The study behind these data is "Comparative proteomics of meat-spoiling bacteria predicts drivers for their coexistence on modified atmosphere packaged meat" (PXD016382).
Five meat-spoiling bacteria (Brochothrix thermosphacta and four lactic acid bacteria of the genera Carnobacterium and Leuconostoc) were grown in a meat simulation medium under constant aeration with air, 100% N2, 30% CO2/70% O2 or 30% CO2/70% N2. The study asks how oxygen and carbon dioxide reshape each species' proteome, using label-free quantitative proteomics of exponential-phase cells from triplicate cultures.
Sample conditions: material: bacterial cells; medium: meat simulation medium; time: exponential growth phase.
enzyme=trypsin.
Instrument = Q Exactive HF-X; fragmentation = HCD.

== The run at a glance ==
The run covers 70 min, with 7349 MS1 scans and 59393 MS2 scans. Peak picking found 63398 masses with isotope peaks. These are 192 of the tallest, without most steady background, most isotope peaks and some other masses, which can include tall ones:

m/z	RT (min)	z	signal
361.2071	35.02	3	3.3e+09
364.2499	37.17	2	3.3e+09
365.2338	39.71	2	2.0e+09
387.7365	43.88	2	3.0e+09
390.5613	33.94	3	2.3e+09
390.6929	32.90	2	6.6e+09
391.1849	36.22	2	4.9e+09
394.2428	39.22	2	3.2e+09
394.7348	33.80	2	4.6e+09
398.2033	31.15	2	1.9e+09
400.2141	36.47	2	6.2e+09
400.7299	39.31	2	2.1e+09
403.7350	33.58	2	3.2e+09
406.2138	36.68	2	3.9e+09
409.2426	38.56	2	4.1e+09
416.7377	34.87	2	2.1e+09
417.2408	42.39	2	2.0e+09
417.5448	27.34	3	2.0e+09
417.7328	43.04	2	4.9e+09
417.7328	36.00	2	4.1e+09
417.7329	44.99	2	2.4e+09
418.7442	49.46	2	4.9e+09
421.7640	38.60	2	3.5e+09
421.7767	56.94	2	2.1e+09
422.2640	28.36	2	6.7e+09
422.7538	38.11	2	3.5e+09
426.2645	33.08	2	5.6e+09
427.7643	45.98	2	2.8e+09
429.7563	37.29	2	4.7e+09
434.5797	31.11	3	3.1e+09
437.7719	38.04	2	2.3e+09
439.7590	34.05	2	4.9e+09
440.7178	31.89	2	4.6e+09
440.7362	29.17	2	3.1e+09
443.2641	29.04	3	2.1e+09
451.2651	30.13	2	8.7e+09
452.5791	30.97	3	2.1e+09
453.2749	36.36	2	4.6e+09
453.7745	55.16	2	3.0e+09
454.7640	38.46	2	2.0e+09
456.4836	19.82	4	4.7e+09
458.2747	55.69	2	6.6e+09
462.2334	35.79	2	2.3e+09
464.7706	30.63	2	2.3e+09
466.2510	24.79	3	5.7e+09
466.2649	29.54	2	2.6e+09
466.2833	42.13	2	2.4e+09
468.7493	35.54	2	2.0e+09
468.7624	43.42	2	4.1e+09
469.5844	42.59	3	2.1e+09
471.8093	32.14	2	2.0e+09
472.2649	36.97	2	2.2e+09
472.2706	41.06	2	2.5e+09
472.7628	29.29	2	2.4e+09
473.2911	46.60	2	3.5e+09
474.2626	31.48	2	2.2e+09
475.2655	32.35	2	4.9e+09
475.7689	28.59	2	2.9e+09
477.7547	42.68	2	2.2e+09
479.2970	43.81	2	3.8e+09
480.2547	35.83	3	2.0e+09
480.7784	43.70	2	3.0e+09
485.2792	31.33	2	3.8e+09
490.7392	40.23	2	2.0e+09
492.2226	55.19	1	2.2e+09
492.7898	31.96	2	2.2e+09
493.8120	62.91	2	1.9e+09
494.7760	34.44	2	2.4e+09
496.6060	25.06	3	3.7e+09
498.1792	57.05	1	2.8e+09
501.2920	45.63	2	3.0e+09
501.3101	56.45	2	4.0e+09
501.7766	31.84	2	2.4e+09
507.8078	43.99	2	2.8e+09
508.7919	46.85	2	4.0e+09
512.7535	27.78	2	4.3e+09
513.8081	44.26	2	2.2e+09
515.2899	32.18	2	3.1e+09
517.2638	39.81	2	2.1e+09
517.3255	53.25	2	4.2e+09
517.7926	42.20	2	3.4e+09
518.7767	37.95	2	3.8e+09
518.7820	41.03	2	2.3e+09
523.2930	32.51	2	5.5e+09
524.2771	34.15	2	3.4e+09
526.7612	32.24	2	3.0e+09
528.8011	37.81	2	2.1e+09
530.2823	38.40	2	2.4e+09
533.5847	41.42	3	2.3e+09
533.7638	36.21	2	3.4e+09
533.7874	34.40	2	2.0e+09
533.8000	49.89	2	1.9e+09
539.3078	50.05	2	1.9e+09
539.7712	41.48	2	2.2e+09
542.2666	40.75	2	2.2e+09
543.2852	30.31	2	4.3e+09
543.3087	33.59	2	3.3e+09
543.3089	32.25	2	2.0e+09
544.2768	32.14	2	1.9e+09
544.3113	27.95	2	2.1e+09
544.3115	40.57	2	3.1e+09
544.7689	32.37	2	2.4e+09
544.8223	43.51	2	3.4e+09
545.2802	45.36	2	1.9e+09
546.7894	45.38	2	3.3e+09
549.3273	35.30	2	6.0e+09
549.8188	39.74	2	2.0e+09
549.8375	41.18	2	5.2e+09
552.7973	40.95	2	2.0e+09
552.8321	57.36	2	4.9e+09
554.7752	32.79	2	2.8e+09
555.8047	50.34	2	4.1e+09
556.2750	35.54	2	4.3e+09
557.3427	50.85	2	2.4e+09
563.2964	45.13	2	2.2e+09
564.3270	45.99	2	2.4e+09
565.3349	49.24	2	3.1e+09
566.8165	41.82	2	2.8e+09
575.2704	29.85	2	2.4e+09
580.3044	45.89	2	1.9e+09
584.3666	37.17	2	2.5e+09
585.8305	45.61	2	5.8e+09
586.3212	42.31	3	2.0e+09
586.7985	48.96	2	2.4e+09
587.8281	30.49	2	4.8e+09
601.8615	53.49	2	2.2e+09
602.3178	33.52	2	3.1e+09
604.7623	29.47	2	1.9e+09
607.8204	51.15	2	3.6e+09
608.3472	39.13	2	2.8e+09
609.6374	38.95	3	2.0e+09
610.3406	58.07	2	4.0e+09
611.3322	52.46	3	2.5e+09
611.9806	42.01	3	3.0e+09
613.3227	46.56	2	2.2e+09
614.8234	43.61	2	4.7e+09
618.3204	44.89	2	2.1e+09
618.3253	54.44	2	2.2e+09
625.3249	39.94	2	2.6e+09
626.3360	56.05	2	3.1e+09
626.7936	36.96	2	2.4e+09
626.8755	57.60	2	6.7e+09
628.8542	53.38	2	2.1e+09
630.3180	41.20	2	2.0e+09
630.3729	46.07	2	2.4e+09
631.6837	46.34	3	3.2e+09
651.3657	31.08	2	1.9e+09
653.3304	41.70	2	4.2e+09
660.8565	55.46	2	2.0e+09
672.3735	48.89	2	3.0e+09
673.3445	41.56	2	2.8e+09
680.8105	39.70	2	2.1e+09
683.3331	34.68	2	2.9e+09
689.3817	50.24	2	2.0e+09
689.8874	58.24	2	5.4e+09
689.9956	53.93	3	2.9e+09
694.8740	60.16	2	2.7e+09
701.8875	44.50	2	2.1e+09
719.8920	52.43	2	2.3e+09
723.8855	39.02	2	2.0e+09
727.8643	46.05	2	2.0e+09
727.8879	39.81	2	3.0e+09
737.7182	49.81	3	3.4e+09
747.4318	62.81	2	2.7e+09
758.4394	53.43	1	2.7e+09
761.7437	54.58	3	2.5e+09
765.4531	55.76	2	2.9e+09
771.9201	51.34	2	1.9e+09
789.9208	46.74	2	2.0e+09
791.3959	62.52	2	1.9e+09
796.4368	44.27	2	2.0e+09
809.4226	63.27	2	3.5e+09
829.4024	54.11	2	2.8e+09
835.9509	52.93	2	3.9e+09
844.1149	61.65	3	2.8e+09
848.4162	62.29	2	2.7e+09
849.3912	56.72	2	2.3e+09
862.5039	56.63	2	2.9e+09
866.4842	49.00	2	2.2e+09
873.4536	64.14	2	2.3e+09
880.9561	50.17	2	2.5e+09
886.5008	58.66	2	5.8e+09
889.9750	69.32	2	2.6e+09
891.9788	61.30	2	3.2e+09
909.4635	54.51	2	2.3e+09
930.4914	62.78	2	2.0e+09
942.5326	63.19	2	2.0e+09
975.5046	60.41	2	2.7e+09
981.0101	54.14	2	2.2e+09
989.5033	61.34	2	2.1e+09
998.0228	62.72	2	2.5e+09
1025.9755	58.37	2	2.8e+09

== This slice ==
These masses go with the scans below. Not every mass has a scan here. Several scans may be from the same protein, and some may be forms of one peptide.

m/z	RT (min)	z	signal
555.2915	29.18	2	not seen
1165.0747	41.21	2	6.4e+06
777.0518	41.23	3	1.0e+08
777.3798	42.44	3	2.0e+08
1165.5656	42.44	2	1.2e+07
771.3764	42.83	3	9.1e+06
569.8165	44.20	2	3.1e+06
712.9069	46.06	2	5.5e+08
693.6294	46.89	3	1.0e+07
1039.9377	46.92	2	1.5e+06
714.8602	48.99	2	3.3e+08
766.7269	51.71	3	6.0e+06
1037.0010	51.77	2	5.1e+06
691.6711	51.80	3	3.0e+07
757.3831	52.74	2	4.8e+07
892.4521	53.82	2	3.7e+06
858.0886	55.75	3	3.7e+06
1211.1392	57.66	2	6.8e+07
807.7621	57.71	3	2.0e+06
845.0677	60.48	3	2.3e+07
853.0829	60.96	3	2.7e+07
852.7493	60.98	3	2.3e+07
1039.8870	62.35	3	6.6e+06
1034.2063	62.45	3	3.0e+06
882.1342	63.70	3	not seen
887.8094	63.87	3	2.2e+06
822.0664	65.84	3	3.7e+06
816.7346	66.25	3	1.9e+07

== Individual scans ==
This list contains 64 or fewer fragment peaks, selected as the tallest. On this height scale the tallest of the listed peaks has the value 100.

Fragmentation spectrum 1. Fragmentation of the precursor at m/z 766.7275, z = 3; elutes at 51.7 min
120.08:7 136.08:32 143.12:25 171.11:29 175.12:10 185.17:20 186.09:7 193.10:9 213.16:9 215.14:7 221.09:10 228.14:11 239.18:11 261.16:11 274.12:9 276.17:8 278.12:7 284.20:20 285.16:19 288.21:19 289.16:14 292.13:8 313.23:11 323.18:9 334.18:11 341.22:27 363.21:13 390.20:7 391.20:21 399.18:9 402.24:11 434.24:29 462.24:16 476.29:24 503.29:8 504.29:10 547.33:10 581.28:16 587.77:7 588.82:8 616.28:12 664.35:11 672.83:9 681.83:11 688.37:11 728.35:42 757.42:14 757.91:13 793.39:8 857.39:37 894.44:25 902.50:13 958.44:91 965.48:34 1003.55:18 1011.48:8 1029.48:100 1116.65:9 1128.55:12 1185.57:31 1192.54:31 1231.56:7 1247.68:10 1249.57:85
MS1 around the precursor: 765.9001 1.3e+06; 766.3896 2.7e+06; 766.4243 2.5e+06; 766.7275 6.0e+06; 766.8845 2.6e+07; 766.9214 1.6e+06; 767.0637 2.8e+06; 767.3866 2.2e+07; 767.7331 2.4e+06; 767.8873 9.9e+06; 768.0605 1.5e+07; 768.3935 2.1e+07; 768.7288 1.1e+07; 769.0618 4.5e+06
Marked peaks: no ion series assigned
Possible identities: no peptide assigned

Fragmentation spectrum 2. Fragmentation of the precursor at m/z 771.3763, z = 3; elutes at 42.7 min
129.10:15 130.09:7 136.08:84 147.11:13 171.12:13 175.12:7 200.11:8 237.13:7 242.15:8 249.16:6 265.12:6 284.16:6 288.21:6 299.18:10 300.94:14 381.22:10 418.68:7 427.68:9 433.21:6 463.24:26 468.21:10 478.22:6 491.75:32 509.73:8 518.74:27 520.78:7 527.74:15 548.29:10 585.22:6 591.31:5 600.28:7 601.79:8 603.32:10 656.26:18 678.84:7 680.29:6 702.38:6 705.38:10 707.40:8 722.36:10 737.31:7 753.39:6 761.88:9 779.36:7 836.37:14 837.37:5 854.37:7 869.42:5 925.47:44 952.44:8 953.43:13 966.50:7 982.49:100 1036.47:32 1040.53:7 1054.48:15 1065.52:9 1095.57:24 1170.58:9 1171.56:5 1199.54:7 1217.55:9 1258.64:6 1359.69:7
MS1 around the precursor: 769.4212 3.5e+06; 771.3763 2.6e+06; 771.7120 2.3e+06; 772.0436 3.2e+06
Marked peaks: y1-H2O 129.10 | y1-NH3 130.09 | immonium Y 136.08 | y1 147.11 | int(IG) 171.12 | int(TY-CO) 237.13 | int(TY) 265.12 | y9^2+ 463.24 | y10^2+ 491.75 | y11^2+ 548.29 | int(PEDDQ) 585.22 | b6 656.26 | b8 854.37 | y9 925.47 | b19^2+ 952.44 | b9 953.43 | y10 982.49 | b10-H2O 1036.47 | b10 1054.48 | y11 1095.57 | b11-H2O 1199.54 | b11 1217.55 | y12 1258.64 | y13 1359.69
Possible identities:
- APEDDQPTVTYIGPN[Ammonia-loss]GAGHYVK - 0.35
From: 6-phosphogluconate dehydrogenase, decarboxylating (gndA, A0A9Q3SYH7), if the peptide is right

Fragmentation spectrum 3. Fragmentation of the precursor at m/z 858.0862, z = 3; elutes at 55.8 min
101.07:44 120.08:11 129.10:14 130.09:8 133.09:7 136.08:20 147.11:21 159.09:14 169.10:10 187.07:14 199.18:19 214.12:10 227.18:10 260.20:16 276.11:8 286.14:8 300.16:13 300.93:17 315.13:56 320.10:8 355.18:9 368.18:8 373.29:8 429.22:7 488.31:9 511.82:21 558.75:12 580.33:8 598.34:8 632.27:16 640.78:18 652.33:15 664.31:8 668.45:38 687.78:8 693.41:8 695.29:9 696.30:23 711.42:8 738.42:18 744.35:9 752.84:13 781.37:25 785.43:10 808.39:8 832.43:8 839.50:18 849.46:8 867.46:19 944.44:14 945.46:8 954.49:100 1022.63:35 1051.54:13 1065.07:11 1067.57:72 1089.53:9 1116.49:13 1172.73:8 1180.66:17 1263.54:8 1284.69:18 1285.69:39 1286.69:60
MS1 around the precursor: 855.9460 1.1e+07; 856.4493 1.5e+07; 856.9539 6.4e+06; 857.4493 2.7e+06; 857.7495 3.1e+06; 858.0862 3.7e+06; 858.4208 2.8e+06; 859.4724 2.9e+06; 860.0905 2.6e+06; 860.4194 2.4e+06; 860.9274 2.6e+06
Marked peaks: immonium Q 101.07 | y1-H2O 129.10 | y1-NH3 130.09 | immonium Y 136.08 | y1 147.11 | int(LI-CO) 199.18 | int(LI) 227.18 | y2 260.20 | int(M[Oxidation]Q) 276.11 | int(GIE) 300.16 | int(GDM[Oxidation]) 320.10 | b3 368.18 | y3 373.29 | y4 488.31 | b10^2+ 558.75 | b11^2+ 632.27 | b6 652.33 | b12-NH3^2+ 687.78 | b12^2+ 696.30 | y6 738.42 | b13^2+ 752.84 | b7 781.37 | y7-H2O 849.46 | y7 867.46 | b8 944.44 | y8 954.49 | y9 1067.57 | b10 1116.49 | y10 1180.66 | b11 1263.54
Possible identities:
- MVHNGIEYGDM[Oxidation]QLISESYDILK selected as M+1 - 0.99
From: 6-phosphogluconate dehydrogenase, decarboxylating (gndA, A0A9Q3SYH7)

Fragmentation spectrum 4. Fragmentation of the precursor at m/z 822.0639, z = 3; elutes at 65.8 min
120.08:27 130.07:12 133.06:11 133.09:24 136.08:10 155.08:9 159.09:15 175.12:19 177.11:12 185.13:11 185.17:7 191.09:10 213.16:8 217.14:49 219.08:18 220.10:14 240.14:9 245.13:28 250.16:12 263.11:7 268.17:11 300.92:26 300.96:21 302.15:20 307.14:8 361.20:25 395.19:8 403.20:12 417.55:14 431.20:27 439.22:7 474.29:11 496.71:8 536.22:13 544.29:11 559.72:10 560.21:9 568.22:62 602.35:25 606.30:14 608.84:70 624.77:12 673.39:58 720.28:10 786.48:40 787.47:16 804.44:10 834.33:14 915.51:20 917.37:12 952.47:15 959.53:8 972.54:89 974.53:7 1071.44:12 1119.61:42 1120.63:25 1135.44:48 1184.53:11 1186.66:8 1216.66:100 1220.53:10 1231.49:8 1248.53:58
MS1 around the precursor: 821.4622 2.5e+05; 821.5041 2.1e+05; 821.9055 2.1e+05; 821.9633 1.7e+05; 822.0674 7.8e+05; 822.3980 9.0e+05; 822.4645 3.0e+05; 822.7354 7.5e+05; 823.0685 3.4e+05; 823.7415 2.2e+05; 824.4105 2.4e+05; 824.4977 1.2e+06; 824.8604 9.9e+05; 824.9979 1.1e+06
Marked peaks: immonium F 120.08 | immonium Y 136.08 | b2-CH4SO 155.08 | immonium W 159.09 | y1 175.12 | int(LA) 185.13 | a2 191.09 | int(PF-CO) 217.14 | b2 219.08 | int(PF) 245.13 | int(PFG) 302.15 | y2 361.20 | int(PFGE) 431.20 | y3 474.29 | int(PFGEL) 544.29 | b9-NH3^2+ 559.72 | b9^2+ 568.22 | y4 602.35 | y10^2+ 608.84 | b10^2+ 624.77 | y5 673.39 | b6 720.28 | y6 786.48 | b7 834.33 | y7 915.51 | y8 972.54 | b9-CH4SO 1071.44 | y9 1119.61 | b9 1135.44 | b10-CH4SO 1184.53 | y10 1216.66 | a10 1220.53 | b10-NH3 1231.49 | b10 1248.53
Possible identities:
- M[Oxidation]ASNHYNWDLPFGELAQLWR - 0.99
From: 6-phosphogluconate dehydrogenase, decarboxylating (gndA, A0A9Q3SYH7)

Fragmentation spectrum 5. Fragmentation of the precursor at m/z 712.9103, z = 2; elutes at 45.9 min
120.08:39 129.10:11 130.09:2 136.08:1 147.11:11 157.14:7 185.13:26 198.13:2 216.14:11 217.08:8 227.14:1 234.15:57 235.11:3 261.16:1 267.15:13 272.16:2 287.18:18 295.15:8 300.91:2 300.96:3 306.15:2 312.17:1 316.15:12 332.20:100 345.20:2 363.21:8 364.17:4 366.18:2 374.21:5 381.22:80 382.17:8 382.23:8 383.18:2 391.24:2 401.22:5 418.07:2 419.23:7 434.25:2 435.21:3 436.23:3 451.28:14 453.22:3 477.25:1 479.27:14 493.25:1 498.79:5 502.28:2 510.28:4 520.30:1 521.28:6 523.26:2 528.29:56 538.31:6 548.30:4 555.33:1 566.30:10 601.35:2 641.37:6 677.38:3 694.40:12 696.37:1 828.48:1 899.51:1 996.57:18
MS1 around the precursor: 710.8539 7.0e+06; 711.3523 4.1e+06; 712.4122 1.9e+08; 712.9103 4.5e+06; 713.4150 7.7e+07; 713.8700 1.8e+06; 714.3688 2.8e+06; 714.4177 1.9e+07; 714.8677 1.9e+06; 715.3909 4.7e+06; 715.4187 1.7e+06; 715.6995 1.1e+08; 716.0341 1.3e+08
Marked peaks: b2 217.08 | b3 316.15 | y9^2+ 498.79 | y4 502.28 | y10^2+ 555.33 | y5 601.35 | y7 828.48 | y8 899.51 | y9 996.57
Possible identities:
- SEVLPANLVQAQR - 0.90
From: 6-phosphogluconate dehydrogenase, decarboxylating (gndA, A0A9Q3SYH7)

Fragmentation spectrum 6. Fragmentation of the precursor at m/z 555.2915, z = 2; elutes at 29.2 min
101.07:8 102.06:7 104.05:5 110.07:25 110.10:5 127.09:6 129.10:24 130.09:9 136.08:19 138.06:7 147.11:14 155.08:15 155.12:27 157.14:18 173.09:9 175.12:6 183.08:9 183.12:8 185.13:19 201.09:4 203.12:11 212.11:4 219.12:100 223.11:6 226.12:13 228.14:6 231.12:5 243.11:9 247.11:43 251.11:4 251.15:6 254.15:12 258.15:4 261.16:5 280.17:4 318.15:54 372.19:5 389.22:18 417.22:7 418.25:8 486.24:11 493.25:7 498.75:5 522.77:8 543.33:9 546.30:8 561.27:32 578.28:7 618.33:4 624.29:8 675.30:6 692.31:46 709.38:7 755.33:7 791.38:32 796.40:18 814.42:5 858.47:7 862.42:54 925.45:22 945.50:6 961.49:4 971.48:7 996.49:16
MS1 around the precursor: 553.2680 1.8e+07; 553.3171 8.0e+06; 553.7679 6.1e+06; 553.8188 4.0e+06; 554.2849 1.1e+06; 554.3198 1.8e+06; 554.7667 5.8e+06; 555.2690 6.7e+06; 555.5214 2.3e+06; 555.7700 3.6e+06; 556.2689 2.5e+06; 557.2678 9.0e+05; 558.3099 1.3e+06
Marked peaks: immonium Q 101.07 | immonium E 102.06 | immonium Y 136.08 | a2 157.14 | y1 175.12 | b2 185.13 | int(QAAT) 372.19 | y4 418.25 | y5 546.30 | b6-NH3 675.30 | y6 709.38 | y7 796.40 | y8 925.45 | y9 996.49
Possible identities:
- IAESYQAATR - 0.90
From: 6-phosphogluconate dehydrogenase, decarboxylating (gndA, A0A9Q3SYH7)

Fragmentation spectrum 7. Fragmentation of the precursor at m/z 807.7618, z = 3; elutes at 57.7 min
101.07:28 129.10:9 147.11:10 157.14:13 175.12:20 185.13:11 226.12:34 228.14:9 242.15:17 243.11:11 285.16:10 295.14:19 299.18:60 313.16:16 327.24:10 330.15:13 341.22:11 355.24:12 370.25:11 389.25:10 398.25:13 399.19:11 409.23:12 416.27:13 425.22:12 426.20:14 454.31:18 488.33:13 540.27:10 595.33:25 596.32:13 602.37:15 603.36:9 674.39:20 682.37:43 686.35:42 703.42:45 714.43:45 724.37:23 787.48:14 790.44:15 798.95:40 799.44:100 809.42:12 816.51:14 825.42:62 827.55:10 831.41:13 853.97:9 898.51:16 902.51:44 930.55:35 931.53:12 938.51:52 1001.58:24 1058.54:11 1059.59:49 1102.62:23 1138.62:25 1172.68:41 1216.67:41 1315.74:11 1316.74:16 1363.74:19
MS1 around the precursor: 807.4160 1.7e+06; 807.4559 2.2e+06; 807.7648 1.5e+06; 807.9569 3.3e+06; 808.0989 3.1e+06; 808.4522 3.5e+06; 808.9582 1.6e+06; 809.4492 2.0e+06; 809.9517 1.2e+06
Marked peaks: immonium Q 101.07 | y1 175.12 | int(GAP) 226.12 | int(AVG) 228.14 | int(PQS-H2O) 295.14 | int(AVGA) 299.18 | int(PQS) 313.16 | int(LAVG) 341.22 | int(ALAV) 355.24 | y5 595.33 | y12^2+ 682.37 | y6 724.37 | y7 825.42 | b8 831.41 | y8 938.51 | b11 1058.54 | y10 1138.62 | y12 1363.74
Possible identities:
- WSSQSALAVGAPQSLITESVYAR - 0.90
From: 6-phosphogluconate dehydrogenase, decarboxylating (gndA, A0A9Q3SYH7)
Likely also present: QNSILENITSVQLR (2+, m/z 807.95): b2 243.11 | b3 330.15 | y3 416.27 | y5 602.37 | y6 703.42 | y7 816.51 | y8 930.55 | y9 1059.59 | y10 1172.68

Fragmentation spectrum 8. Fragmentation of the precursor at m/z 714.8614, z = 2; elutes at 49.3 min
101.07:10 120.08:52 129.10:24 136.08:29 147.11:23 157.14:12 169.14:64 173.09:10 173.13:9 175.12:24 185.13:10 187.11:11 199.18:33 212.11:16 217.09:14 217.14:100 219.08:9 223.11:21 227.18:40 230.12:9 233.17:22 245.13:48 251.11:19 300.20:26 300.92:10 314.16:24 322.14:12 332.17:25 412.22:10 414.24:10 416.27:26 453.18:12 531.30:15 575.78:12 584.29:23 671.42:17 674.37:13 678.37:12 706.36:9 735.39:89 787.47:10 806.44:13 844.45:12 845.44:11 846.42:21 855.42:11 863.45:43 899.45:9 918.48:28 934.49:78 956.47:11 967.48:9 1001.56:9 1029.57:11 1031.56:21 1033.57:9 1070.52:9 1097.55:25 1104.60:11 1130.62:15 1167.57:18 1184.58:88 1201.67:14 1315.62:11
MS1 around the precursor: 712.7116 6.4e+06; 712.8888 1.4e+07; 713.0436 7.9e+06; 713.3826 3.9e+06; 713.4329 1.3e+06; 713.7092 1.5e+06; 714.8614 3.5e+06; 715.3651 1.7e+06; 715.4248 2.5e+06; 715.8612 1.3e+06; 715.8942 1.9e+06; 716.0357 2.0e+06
Marked peaks: immonium Q 101.07 | immonium F 120.08 | immonium Y 136.08 | y1 175.12 | a2 217.14 | int(MS) 219.08 | int(SY-CO) 223.11 | b2 245.13 | int(SY) 251.11 | b3-H2O 314.16 | int(SYA) 322.14 | b3 332.17 | y3 416.27 | int(MSYA) 453.18 | y4 531.30 | y5 678.37 | y6 735.39 | y7-H2O 845.44 | y7-NH3 846.42 | y7 863.45 | y8 934.49 | y9 1097.55 | y10-NH3 1167.57 | y10 1184.58 | y11 1315.62
Possible identities:
- IMSYAQGFDQLR - 0.99
From: 6-phosphogluconate dehydrogenase, decarboxylating (gndA, A0A9Q3SYH7)

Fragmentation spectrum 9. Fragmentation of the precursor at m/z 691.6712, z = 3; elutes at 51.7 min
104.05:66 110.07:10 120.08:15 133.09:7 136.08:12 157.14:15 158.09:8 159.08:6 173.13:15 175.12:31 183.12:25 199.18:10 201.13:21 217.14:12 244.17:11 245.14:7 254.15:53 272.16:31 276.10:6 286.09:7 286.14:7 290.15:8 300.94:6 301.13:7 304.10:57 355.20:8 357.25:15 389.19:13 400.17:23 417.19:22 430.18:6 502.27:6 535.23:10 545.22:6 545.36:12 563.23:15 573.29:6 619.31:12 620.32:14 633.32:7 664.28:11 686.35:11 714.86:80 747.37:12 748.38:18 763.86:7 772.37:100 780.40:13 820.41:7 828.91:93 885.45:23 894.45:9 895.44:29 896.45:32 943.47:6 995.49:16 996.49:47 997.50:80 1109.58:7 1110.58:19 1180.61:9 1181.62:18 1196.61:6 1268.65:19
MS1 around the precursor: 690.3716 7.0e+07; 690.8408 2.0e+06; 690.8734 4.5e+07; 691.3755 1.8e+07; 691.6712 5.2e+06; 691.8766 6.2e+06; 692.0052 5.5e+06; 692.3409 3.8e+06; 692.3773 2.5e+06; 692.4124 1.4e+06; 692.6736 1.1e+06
Marked peaks: immonium M 104.05 | immonium F 120.08 | immonium Y 136.08 | y1-NH3 158.09 | y1 175.12 | a3 276.10 | b3-H2O 286.09 | int(IDG) 286.14 | b3 304.10 | a4 389.19 | b4 417.19 | y4 545.36 | y12^2+ 714.86 | y13-NH3^2+ 763.86 | y13^2+ 772.37 | y14^2+ 828.91 | y15^2+ 885.45
Possible identities:
- GDMLIDGGNTYFEDTIRR - 0.90
From: 6-phosphogluconate dehydrogenase, decarboxylating (gndA, A0A9Q3SYH7)
Likely also present: ISAITFQSLEDR (2+, m/z 690.37): b2 201.13 | b3 272.16 | y2 290.15 | y5 619.31 | y6 747.37 | y7 894.45 | y8 995.49

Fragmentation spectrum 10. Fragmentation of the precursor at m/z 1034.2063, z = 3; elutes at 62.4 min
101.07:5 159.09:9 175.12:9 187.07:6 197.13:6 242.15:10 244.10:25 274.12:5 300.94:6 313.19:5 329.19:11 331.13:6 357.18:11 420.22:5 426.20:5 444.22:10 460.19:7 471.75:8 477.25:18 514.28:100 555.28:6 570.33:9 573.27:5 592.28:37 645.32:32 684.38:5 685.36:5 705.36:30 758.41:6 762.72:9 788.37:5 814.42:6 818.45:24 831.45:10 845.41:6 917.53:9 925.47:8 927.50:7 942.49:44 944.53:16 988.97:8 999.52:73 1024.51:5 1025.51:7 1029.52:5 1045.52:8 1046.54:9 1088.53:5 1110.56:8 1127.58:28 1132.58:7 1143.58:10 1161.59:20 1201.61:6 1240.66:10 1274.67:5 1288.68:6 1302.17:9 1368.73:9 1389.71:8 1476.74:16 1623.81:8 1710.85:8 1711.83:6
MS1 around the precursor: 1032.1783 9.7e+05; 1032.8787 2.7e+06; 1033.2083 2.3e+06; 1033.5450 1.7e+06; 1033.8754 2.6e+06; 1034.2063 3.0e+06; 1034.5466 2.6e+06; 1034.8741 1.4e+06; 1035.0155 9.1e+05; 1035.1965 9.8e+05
Marked peaks: immonium Q 101.07 | y1 175.12 | int(GE) 187.07 | int(LQ) 242.15 | int(GGE) 244.10 | b3 313.19 | int(SGGE) 331.13 | int(GGEL) 357.18 | y9^2+ 471.75 | y5 514.28 | y11-H2O^2+ 555.28 | b6 570.33 | y6 645.32 | b7 684.38 | y7 758.41 | b8-NH3 814.42 | b8 831.45 | y9-NH3 925.47 | b9-NH3 927.50 | y9 942.49 | b9 944.53 | y10 999.52 | y11-NH3 1110.56 | y11 1127.58 | y12 1240.66 | b13 1288.68 | y14 1368.73
Possible identities:
- LAQSGINFIGMGVSGGELGALQGPSLMPGGQR selected as M+1 - 0.99
From: 6-phosphogluconate dehydrogenase, decarboxylating (gndA, A0A9Q3SYH7)

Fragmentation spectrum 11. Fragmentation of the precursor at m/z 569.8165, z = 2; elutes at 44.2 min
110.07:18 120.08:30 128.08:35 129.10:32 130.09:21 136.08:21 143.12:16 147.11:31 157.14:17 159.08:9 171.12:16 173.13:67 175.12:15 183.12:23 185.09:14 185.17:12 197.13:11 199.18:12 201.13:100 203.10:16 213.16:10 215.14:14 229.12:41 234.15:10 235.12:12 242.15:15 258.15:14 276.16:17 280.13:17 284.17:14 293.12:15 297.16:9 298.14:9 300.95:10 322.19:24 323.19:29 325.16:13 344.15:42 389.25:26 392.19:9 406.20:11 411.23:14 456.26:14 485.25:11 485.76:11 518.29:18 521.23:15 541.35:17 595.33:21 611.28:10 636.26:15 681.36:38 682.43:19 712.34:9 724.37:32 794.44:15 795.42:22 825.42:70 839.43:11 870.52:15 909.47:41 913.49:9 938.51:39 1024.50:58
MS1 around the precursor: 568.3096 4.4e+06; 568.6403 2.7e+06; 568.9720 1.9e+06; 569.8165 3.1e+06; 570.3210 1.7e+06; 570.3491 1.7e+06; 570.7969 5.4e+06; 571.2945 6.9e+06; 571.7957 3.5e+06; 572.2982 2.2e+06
Relative to scan 7, this peptide measures about 1282.65 Da lighter. The peaks in common include that scan's y1, y5, y6, y7 and y8.
Marked peaks: immonium Y 136.08 | a2 173.13 | y1 175.12 | b2-H2O 183.12 | b2 201.13 | y5 595.33 | y6 724.37 | y7 825.42 | y8 938.51
Possible identities:
- SLITESVYAR - 0.85
From: 6-phosphogluconate dehydrogenase, decarboxylating (gndA, A0A9Q3SYH7)

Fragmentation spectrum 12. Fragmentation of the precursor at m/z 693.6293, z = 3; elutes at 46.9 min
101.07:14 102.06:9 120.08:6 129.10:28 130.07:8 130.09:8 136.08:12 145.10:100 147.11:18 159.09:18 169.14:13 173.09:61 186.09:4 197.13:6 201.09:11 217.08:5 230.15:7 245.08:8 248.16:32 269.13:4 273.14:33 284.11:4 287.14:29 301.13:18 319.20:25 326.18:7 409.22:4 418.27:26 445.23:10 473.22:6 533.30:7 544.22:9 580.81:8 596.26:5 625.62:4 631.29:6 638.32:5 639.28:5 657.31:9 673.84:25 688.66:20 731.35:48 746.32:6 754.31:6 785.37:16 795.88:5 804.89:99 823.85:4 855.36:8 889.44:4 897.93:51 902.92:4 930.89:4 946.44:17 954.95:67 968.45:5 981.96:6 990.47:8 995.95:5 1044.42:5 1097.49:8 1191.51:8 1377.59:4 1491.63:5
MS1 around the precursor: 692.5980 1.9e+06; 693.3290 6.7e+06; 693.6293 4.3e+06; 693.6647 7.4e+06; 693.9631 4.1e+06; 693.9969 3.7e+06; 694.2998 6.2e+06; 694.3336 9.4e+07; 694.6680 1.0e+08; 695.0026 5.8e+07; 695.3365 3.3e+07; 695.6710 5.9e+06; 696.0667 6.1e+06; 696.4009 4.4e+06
Marked peaks: immonium F 120.08 | immonium Y 136.08 | immonium W 159.09 | b3^2+ 173.09 | y2-H2O 201.09 | b2 217.08 | b15^2+ 930.89
Possible identities:
- TDKPSGEM[Oxidation]YHFSWYDEA - 0.60
From: 6-phosphogluconate dehydrogenase, decarboxylating (gndA, A0A9Q3SYH7), if the peptide is right

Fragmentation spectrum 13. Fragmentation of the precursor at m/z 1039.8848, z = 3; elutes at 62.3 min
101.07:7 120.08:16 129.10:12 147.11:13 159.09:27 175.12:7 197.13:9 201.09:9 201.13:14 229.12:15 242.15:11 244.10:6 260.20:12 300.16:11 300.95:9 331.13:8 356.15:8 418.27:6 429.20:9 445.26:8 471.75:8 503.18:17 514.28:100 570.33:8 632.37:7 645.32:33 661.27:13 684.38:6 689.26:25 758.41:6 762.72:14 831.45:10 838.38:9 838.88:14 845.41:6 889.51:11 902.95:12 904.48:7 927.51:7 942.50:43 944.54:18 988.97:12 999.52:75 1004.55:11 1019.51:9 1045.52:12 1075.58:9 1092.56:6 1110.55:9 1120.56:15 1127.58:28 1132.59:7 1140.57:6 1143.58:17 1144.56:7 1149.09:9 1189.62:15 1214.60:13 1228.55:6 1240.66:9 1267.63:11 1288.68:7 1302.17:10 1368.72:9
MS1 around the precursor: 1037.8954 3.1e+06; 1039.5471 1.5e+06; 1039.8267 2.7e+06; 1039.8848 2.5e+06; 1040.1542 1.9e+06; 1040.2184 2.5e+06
Marked peaks: immonium Q 101.07 | immonium F 120.08 | y1 175.12 | int(SL) 201.13 | int(LQ) 242.15 | int(GGE) 244.10 | int(GEL) 300.16 | int(SGGE) 331.13 | y9^2+ 471.75 | y5 514.28 | b6 570.33 | y6 645.32 | b7 684.38 | y7 758.41 | b8 831.45 | b9-NH3 927.51 | y9 942.50 | b9 944.54 | y10 999.52 | y11-NH3 1110.55 | y11 1127.58 | y12 1240.66 | y14 1368.72
Possible identities:
- LAQSGINFIGM[Oxidation]GVSGGELGALQGPSLMPGGQR selected as M+2 - 0.90
From: 6-phosphogluconate dehydrogenase, decarboxylating (gndA, A0A9Q3SYH7)

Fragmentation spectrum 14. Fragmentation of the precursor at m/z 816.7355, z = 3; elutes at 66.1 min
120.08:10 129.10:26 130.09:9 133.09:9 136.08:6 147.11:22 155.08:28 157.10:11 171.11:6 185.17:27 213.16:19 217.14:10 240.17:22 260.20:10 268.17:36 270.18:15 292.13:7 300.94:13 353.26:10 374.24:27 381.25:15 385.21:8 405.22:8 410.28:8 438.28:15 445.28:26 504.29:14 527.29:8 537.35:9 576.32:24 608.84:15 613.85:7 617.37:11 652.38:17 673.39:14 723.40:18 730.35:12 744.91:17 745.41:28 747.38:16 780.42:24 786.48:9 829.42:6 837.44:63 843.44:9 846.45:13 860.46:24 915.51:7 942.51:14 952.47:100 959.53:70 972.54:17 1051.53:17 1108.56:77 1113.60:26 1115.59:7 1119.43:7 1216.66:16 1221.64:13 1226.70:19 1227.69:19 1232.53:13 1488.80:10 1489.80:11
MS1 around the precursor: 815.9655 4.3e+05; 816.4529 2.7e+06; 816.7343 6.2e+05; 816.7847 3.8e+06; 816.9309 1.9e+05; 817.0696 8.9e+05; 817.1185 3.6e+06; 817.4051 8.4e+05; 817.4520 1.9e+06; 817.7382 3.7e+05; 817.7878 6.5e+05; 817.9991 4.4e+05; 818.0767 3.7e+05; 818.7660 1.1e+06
Relative to scan 4, the neutral mass is about 15.99 Da lighter. Recurring here: that scan's y5, y6, y7, y8, y10 and y10^2+. Shifted by that mass: scan 4's b9 to 1119.43, b10 to 1232.53.
Marked peaks: immonium F 120.08 | immonium Y 136.08 | y10^2+ 608.84 | y5 673.39 | y6 786.48 | y7 915.51 | y8 972.54 | b9 1119.43 | y10 1216.66 | b10 1232.53
Possible identities:
- MASNHYNWDLPFGELAQLWR - 0.90
From: 6-phosphogluconate dehydrogenase, decarboxylating (gndA, A0A9Q3SYH7)
Likely also present: VIGYAIENVPGLLGVDGGFMANIK (3+, m/z 816.45): y1 147.11 | b2 213.16 | y2 260.20 | b3 270.18 | y3 374.24 | y4 445.28 | b5 504.29 | y5 576.32 | b6 617.37 | y7 780.42 | y8 837.44 | b8 860.46 | y9 952.47 | b9 959.53 | y10 1051.53 | y11 1108.56 | b11 1113.60 | y12 1221.64 | b12 1226.70 | y15 1488.80

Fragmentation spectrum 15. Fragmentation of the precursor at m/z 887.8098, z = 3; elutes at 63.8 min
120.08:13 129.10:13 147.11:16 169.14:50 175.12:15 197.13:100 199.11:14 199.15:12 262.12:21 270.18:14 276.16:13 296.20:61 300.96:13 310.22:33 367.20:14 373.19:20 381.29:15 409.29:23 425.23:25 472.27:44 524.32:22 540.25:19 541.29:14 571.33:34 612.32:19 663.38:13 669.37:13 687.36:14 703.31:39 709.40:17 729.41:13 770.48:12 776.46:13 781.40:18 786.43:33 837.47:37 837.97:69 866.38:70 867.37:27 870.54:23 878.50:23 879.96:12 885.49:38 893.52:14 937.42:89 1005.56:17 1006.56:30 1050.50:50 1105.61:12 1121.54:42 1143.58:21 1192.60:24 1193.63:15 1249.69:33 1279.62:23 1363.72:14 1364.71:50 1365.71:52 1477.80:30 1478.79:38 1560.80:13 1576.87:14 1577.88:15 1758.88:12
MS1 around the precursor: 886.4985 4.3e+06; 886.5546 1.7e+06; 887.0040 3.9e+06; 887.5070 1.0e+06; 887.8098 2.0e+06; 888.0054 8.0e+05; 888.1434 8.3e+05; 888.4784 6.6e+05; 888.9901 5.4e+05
Marked peaks: y1 175.12 | b2 199.15 | b3 270.18 | b5 472.27 | y4 540.25 | b6 571.33 | y5 703.31 | b8 729.41 | b9 786.43 | y6 866.38 | b10 885.49 | y7 937.42 | y8 1050.50 | y9 1121.54 | b14-H2O 1249.69 | y11 1279.62 | y14 1560.80
Possible identities:
- VVAMAVSAGVP[Oxidation]TPALSAAIAYYDSYR selected as M+2 - 0.70
- VVAMAVSAGVPTP[Oxidation]ALSAAIAYYDSYR selected as M+2 - 0.20
Same sequence; the site is what is uncertain.
From: 6-phosphogluconate dehydrogenase, decarboxylating (gndA, A0A9Q3SYH7)

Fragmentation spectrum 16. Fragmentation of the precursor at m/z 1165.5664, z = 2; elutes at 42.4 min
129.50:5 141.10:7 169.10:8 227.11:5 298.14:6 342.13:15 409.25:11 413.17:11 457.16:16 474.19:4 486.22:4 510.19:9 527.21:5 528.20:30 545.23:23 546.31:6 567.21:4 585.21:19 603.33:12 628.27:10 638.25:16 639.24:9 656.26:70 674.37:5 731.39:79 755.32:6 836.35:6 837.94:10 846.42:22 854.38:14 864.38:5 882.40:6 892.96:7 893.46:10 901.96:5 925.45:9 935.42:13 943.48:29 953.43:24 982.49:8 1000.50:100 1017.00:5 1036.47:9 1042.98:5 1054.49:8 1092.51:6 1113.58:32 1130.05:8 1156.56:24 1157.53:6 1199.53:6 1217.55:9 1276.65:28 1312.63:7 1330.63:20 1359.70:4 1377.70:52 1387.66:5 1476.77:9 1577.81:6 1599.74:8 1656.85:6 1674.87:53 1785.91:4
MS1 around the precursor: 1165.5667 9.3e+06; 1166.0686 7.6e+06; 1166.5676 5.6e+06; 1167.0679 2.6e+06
Marked peaks: a2 141.10 | b2 169.10 | int(PE) 227.11 | b3 298.14 | int(PED) 342.13 | y3 409.25 | b4 413.17 | int(PEDD) 457.16 | b5-H2O 510.19 | b5 528.20 | y4 546.31 | y5 603.33 | a6 628.27 | b6-H2O 638.25 | b6-NH3 639.24 | b6 656.26 | y6 674.37 | y7 731.39 | b8-H2O 836.35 | y16^2+ 837.94 | y8 846.42 | y17-H2O^2+ 892.96 | y17-NH3^2+ 893.46 | y17^2+ 901.96 | b9-H2O 935.42 | y9 943.48 | b9 953.43 | y10 1000.50 | y19^2+ 1017.00 | b10-H2O 1036.47 | b20^2+ 1042.98 | b10 1054.49 | b21^2+ 1092.51 | y11 1113.58 | y21^2+ 1130.05 | parent-H2O^2+ 1156.56 | b11-H2O 1199.53 | b11 1217.55 | y12 1276.65 | b12-H2O 1312.63 | b12 1330.63 | y13-H2O 1359.70 | y13 1377.70 | b13 1387.66 | y14 1476.77 | y15 1577.81 | b15 1599.74 | y16-H2O 1656.85 | y16 1674.87 | y17-NH3 1785.91
Possible identities:
- APEDDQPTVTYIGPN[Deamidated]GAGHYVK - 0.99
From: 6-phosphogluconate dehydrogenase, decarboxylating (gndA, A0A9Q3SYH7)

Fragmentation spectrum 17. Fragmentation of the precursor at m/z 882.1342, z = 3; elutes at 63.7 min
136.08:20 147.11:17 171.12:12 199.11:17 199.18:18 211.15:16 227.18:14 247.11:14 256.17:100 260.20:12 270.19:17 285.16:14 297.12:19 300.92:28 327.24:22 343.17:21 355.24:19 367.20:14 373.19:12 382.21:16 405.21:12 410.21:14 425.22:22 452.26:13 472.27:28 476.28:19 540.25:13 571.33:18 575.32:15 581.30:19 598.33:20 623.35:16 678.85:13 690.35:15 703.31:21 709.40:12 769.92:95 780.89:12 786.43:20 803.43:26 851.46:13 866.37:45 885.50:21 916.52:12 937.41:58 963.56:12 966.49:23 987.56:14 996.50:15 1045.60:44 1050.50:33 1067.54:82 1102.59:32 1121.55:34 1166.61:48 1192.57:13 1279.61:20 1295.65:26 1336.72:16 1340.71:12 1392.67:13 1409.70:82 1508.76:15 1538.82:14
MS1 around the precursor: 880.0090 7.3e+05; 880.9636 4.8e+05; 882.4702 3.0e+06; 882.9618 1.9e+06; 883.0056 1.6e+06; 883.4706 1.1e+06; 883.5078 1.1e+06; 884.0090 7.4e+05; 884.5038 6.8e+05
Marked peaks: immonium Y 136.08 | int(AAI) 256.17 | b3 270.19 | int(PTPA) 367.20 | int(VAMA) 373.19 | y3 425.22 | b5 472.27 | y4 540.25 | b6 571.33 | y5 703.31 | y14^2+ 780.89 | b9 786.43 | y6 866.37 | b10 885.50 | y7 937.41 | y8 1050.50 | y9 1121.55 | y10 1192.57 | y11 1279.61 | y12 1392.67
Possible identities:
- VVAMAVSAGVPTPALSAAIAYYDSYR selected as M+1 - 0.99
From: 6-phosphogluconate dehydrogenase, decarboxylating (gndA, A0A9Q3SYH7)

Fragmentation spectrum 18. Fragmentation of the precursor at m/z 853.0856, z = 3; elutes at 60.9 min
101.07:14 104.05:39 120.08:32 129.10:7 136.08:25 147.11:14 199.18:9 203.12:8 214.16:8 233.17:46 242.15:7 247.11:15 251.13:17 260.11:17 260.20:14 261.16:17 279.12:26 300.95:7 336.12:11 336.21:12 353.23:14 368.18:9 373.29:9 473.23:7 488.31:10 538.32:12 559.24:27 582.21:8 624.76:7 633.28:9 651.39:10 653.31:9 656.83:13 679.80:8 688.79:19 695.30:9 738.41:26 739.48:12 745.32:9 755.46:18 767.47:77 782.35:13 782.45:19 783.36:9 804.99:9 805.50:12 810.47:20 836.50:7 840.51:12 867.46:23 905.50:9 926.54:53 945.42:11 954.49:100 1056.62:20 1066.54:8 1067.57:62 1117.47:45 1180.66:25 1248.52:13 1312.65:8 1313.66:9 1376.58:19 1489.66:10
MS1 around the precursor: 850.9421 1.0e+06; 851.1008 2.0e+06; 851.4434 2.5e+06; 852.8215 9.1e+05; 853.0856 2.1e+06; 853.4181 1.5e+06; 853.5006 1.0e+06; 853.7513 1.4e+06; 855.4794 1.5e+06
Marked peaks: immonium Q 101.07 | immonium M 104.05 | y1-H2O 129.10 | immonium Y 136.08 | y1 147.11 | a2 203.12 | int(QL-CO) 214.16 | int(QL) 242.15 | int(MQ) 260.11 | y2 260.20 | int(YGD) 336.12 | b3 368.18 | y3 373.29 | y4 488.31 | b10^2+ 559.24 | b11^2+ 624.76 | b6 653.31 | b12^2+ 688.79 | y6 738.41 | y7 867.46 | b8 945.42 | y8 954.49 | y9 1067.57 | b10 1117.47 | y10 1180.66 | b11 1248.52 | b12 1376.58 | b13 1489.66
Possible identities:
- MVHN[Deamidated]GIEYGDMQLISESYDILK selected as M+1 - 0.90
From: 6-phosphogluconate dehydrogenase, decarboxylating (gndA, A0A9Q3SYH7)

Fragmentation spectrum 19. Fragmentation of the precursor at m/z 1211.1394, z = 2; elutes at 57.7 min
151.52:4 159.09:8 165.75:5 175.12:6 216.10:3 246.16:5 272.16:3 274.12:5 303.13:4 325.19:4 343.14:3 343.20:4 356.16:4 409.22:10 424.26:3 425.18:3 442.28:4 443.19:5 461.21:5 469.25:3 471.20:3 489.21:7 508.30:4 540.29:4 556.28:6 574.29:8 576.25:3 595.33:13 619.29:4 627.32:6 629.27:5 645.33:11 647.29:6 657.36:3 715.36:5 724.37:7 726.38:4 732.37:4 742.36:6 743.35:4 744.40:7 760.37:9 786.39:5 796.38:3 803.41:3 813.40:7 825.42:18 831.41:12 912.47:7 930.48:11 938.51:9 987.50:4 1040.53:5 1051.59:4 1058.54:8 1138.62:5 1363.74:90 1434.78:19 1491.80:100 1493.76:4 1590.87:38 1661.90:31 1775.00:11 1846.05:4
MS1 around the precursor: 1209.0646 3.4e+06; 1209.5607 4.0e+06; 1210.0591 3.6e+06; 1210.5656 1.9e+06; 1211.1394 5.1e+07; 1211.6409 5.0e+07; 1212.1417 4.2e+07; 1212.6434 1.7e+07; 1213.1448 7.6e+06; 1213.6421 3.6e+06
The same neutral mass as scan 7, at another charge and at about the same time. The peaks in common include scan 7's b11, y1, y5, y6, y7, y8, y10 and y12.
Marked peaks: immonium W 159.09 | y1 175.12 | int(SQ) 216.10 | y2 246.16 | int(SAL) 272.16 | b2 274.12 | int(SSQ) 303.13 | int(VGAP) 325.19 | b3-H2O 343.14 | int(SALA) 343.20 | y3 409.22 | b4-H2O 471.20 | b4 489.21 | y4 508.30 | b5 576.25 | y5 595.33 | a6 619.29 | b6-H2O 629.27 | b6 647.29 | y6 724.37 | a7 732.37 | b7-H2O 742.36 | b7-NH3 743.35 | b7 760.37 | a8 803.41 | b8-H2O 813.40 | y7 825.42 | b8 831.41 | b9-H2O 912.47 | b9 930.48 | y8 938.51 | b10 987.50 | b11-H2O 1040.53 | y9 1051.59 | b11 1058.54 | y10 1138.62 | y12 1363.74 | y13 1434.78 | y14 1491.80 | y15 1590.87 | y16 1661.90 | y17 1775.00
Possible identities:
- WSSQSALAVGAPQSLITESVYAR - 0.98
From: 6-phosphogluconate dehydrogenase, decarboxylating (gndA, A0A9Q3SYH7)

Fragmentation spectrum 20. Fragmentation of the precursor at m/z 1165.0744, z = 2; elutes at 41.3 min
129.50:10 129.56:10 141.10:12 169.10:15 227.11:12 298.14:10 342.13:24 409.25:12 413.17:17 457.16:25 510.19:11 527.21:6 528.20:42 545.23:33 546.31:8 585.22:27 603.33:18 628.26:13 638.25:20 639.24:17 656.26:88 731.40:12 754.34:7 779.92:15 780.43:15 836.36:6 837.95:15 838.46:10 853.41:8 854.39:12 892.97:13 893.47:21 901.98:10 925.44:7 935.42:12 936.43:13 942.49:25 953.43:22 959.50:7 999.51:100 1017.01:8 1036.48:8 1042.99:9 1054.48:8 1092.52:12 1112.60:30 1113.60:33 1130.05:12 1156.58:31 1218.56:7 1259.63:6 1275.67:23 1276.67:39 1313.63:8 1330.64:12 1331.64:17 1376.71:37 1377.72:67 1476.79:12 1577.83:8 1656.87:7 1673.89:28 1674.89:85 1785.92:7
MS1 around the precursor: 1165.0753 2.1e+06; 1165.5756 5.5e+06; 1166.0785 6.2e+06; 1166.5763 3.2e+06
Relative to scan 16, this peptide measures about 0.98 Da lighter. Recurring here: scan 16's b6, b9, b10, b12, y3, y4, y5 and y7. Shifted by that mass: scan 16's y9 to 942.49, y10 to 999.51, y11 to 1112.60, y12 to 1275.67, y13 to 1376.71.
Marked peaks: a2 141.10 | b2 169.10 | int(PE) 227.11 | b3 298.14 | int(PED) 342.13 | y3 409.25 | b4 413.17 | int(PEDD) 457.16 | b5-H2O 510.19 | b5 528.20 | y4 546.31 | int(PEDDQ) 585.22 | y5 603.33 | a6 628.26 | b6-H2O 638.25 | b6 656.26 | y7 731.40 | y15-H2O^2+ 779.92 | y15-H2O^2+ 13C 780.43 | b8-H2O 836.36 | y17-NH3^2+ 892.97 | y17-NH3^2+ 13C 893.47 | a9 925.44 | b9-H2O 935.42 | b9-H2O 13C 936.43 | y9 942.49 | b9 953.43 | y10 999.51 | b10-H2O 1036.48 | b10 1054.48 | y11 1112.60 | y11 13C 1113.60 | y12 1275.67 | b12 1330.64 | b12 13C 1331.64 | y13 1376.71 | y16-NH3 1656.87 | y16 1673.89
Possible identities:
- APEDDQPTVTYIGPNGAGHYVK - 0.99
From: 6-phosphogluconate dehydrogenase, decarboxylating (gndA, A0A9Q3SYH7)

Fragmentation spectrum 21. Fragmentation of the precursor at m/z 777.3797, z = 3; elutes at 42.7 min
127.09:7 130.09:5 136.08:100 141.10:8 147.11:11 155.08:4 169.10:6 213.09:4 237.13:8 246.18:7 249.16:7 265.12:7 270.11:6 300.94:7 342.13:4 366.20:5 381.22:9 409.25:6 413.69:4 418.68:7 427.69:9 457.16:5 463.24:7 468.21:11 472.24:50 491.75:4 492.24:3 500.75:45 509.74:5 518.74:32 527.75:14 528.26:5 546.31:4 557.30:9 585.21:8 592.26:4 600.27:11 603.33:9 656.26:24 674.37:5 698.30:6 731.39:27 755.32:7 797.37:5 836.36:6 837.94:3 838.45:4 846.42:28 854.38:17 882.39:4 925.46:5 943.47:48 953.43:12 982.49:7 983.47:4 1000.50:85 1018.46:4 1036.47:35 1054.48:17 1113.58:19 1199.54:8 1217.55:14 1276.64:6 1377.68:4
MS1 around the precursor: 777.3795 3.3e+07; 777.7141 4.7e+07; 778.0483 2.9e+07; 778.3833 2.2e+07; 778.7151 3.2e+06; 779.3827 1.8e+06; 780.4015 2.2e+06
Same neutral mass as scan 16, in a different charge state and at about the same time. The peaks in common include that scan's y6, y7, y8, y9, y10, y11, y12 and y16^2+.
Marked peaks: int(GP-CO) 127.09 | y1-NH3 130.09 | immonium Y 136.08 | a2 141.10 | y1 147.11 | int(GP) 155.08 | b2 169.10 | int(PN[Deamidated]) 213.09 | int(TY-CO) 237.13 | y2 246.18 | int(TY) 265.12 | int(GPN[Deamidated]) 270.11 | int(PED) 342.13 | y7^2+ 366.20 | y3 409.25 | int(PEDD) 457.16 | y9^2+ 472.24 | y10-NH3^2+ 492.24 | y10^2+ 500.75 | y4 546.31 | y11^2+ 557.30 | y5 603.33 | b6 656.26 | y6 674.37 | y7 731.39 | b8-H2O 836.36 | y16^2+ 837.94 | y8 846.42 | y9 943.47 | b9 953.43 | y10-NH3 983.47 | y10 1000.50 | b10-H2O 1036.47 | b10 1054.48 | y11 1113.58 | b11-H2O 1199.54 | b11 1217.55 | y12 1276.64
Possible identities:
- APEDDQPTVTYIGPN[Deamidated]GAGHYVK - 0.99
From: 6-phosphogluconate dehydrogenase, decarboxylating (gndA, A0A9Q3SYH7)

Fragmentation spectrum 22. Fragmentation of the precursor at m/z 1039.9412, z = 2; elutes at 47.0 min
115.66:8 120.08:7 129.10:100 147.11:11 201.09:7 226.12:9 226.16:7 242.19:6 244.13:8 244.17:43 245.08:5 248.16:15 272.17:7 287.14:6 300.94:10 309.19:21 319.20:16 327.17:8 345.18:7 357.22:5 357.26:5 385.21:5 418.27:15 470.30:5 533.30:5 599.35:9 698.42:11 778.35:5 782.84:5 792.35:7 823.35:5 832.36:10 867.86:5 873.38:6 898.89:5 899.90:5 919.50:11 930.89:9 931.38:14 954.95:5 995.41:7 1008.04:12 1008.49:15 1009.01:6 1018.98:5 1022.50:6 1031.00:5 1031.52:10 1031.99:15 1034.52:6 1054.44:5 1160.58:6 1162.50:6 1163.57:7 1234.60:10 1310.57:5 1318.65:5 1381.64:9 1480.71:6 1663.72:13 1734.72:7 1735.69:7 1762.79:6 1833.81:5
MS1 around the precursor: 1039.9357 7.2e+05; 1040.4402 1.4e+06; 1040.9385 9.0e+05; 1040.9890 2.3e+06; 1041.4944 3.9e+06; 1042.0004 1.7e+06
Marked peaks: immonium F 120.08 | y2-H2O 201.09 | b3-H2O 327.17 | b3 345.18 | b13-H2O^2+ 782.84 | b14^2+ 873.38 | b15^2+ 930.89 | b16^2+ 995.41 | y8 1054.44 | b10 1162.50
Possible identities:
- TDKPSGEM[Oxidation]YHFSWYDEA - 0.90
From: 6-phosphogluconate dehydrogenase, decarboxylating (gndA, A0A9Q3SYH7)
Likely also present: LKDLEVM[Oxidation]AEDGTFEQLPK (2+, m/z 1040.03): y1 147.11 | b2 242.19 | y2 244.17 | b3 357.22 | y3 357.26 | b4 470.30 | b5 599.35 | b6 698.42 | y8 919.50 | y9 1034.52 | y10 1163.57 | y11 1234.60 | y12 1381.64 | y13 1480.71

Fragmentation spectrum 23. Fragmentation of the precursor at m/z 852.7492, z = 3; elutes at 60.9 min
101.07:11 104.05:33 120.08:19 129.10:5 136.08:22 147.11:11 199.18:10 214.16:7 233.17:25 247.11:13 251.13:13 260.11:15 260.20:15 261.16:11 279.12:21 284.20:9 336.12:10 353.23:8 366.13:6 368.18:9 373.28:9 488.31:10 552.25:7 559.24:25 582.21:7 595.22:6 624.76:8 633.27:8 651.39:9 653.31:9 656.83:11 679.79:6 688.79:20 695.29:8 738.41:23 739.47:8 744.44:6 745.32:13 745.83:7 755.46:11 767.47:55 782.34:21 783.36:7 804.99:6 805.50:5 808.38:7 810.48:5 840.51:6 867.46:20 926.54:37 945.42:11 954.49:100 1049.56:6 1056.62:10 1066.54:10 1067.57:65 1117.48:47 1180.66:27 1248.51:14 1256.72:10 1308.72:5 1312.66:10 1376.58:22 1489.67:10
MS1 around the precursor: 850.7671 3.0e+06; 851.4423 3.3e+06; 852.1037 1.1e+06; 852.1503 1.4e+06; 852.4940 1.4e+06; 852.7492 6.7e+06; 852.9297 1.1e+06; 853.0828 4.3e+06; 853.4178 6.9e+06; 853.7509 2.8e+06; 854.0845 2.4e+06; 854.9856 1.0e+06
Marked peaks: immonium Q 101.07 | immonium M 104.05 | y1-H2O 129.10 | immonium Y 136.08 | y1 147.11 | int(MQ) 260.11 | y2 260.20 | int(YGD) 336.12 | int(SYD) 366.13 | b3 368.18 | y3 373.28 | y4 488.31 | b10^2+ 559.24 | b11^2+ 624.76 | y5 651.39 | b6 653.31 | b12-H2O^2+ 679.79 | b12^2+ 688.79 | y6 738.41 | y7 867.46 | b8 945.42 | y8 954.49 | y9-H2O 1049.56 | y9 1067.57 | b10 1117.48 | y10 1180.66 | b11 1248.51 | y11 1308.72 | b12 1376.58 | b13 1489.67
Possible identities:
- MVHN[Deamidated]GIEYGDMQLISESYDILK - 0.95
From: 6-phosphogluconate dehydrogenase, decarboxylating (gndA, A0A9Q3SYH7)

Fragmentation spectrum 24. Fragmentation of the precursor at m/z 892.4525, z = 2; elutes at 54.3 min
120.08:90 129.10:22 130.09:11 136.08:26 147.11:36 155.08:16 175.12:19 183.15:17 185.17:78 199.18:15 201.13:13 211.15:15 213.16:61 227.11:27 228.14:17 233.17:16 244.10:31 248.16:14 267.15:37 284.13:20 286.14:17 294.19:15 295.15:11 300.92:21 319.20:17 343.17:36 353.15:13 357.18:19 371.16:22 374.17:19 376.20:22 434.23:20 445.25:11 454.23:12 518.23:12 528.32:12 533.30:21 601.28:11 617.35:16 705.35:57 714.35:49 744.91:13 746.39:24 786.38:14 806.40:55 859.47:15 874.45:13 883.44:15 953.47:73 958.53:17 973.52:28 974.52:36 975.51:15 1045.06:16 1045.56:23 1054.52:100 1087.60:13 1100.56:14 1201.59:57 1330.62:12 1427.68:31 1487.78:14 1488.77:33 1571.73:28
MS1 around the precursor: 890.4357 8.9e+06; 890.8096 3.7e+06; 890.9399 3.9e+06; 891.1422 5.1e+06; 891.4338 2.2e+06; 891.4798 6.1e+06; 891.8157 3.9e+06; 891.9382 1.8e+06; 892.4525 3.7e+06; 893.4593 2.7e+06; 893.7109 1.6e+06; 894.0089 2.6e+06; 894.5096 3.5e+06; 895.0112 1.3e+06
Marked peaks: immonium F 120.08 | y1-H2O 129.10 | y1-NH3 130.09 | y1 147.11 | int(GP) 155.08 | a2 185.17 | int(LS) 201.13 | b2 213.16 | int(PE) 227.11 | y2 248.16 | int(GPE) 284.13 | int(VDA) 286.14 | y3 319.20 | int(SGPE) 371.16 | int(PEF) 374.17 | y4 434.23 | y5 533.30 | y7 705.35 | y13^2+ 714.35 | y15^2+ 786.38 | y8 806.40 | parent-H2O^2+ 883.44 | y9 953.47 | y10 1054.52 | y11 1201.59 | y12 1330.62 | y13 1427.68 | y15 1571.73
Possible identities:
- VLSGPEFTFTGDVDATK - 0.99
From: 6-phosphogluconate dehydrogenase, decarboxylating (gndA, A0A9Q3SYH7)
Likely also present: FFGDNDINIEQLSNR (2+, m/z 891.44): y1 175.12 | b2 295.15 | y3 376.20 | y6 746.39 | y7 859.47 | y8 973.52

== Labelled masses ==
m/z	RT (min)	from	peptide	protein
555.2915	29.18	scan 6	IAESYQAATR	gndA
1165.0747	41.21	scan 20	APEDDQPTVTYIGPNGAGHYVK	gndA
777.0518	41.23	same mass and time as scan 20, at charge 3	APEDDQPTVTYIGPNGAGHYVK	gndA
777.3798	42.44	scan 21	APEDDQPTVTYIGPN[Deamidated]GAGHYVK	gndA
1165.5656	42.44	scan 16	APEDDQPTVTYIGPN[Deamidated]GAGHYVK	gndA
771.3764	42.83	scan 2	APEDDQPTVTYIGPN[Ammonia-loss]GAGHYVK (only a guess)	gndA, if the peptide is right
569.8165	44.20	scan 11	SLITESVYAR	gndA
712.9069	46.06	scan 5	SEVLPANLVQAQR	gndA
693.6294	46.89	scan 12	TDKPSGEM[Oxidation]YHFSWYDEA (uncertain)	gndA, if the peptide is right
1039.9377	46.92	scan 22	TDKPSGEM[Oxidation]YHFSWYDEA	gndA
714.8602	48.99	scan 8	IMSYAQGFDQLR	gndA
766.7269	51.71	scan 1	not assigned	-
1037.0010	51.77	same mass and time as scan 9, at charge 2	GDMLIDGGNTYFEDTIRR	gndA
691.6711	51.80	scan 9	GDMLIDGGNTYFEDTIRR	gndA
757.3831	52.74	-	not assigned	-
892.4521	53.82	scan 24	VLSGPEFTFTGDVDATK	gndA
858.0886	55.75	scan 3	MVHNGIEYGDM[Oxidation]QLISESYDILK selected as M+1	gndA
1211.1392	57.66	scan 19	WSSQSALAVGAPQSLITESVYAR	gndA
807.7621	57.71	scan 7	WSSQSALAVGAPQSLITESVYAR	gndA
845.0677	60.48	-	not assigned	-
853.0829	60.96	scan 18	MVHN[Deamidated]GIEYGDMQLISESYDILK selected as M+1	gndA
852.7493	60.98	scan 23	MVHN[Deamidated]GIEYGDMQLISESYDILK	gndA
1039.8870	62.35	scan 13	LAQSGINFIGM[Oxidation]GVSGGELGALQGPSLMPGGQR selected as M+2	gndA
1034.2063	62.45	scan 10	LAQSGINFIGMGVSGGELGALQGPSLMPGGQR selected as M+1	gndA
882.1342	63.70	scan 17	VVAMAVSAGVPTPALSAAIAYYDSYR selected as M+1	gndA
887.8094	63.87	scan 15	VVAMAVSAGVP[Oxidation]TPALSAAIAYYDSYR selected as M+2 (site uncertain)	gndA
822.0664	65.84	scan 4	M[Oxidation]ASNHYNWDLPFGELAQLWR	gndA
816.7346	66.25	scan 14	MASNHYNWDLPFGELAQLWR	gndA

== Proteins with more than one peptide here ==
- Scans 3, 4, 5, 6, 7, 8, 9, 10, 11, 13, 14, 15, 16, 17, 18, 19, 20, 21, 22, 23 and 24: 13 peptides of 6-phosphogluconate dehydrogenase, decarboxylating (gndA, A0A9Q3SYH7). These scans cover residues 94-111, 115-146, 163-206, 268-290, 305-321, 333-364, 399-408, 410-448 and 459-475 of its 475 residues. Scans 2 and 12 may belong here too.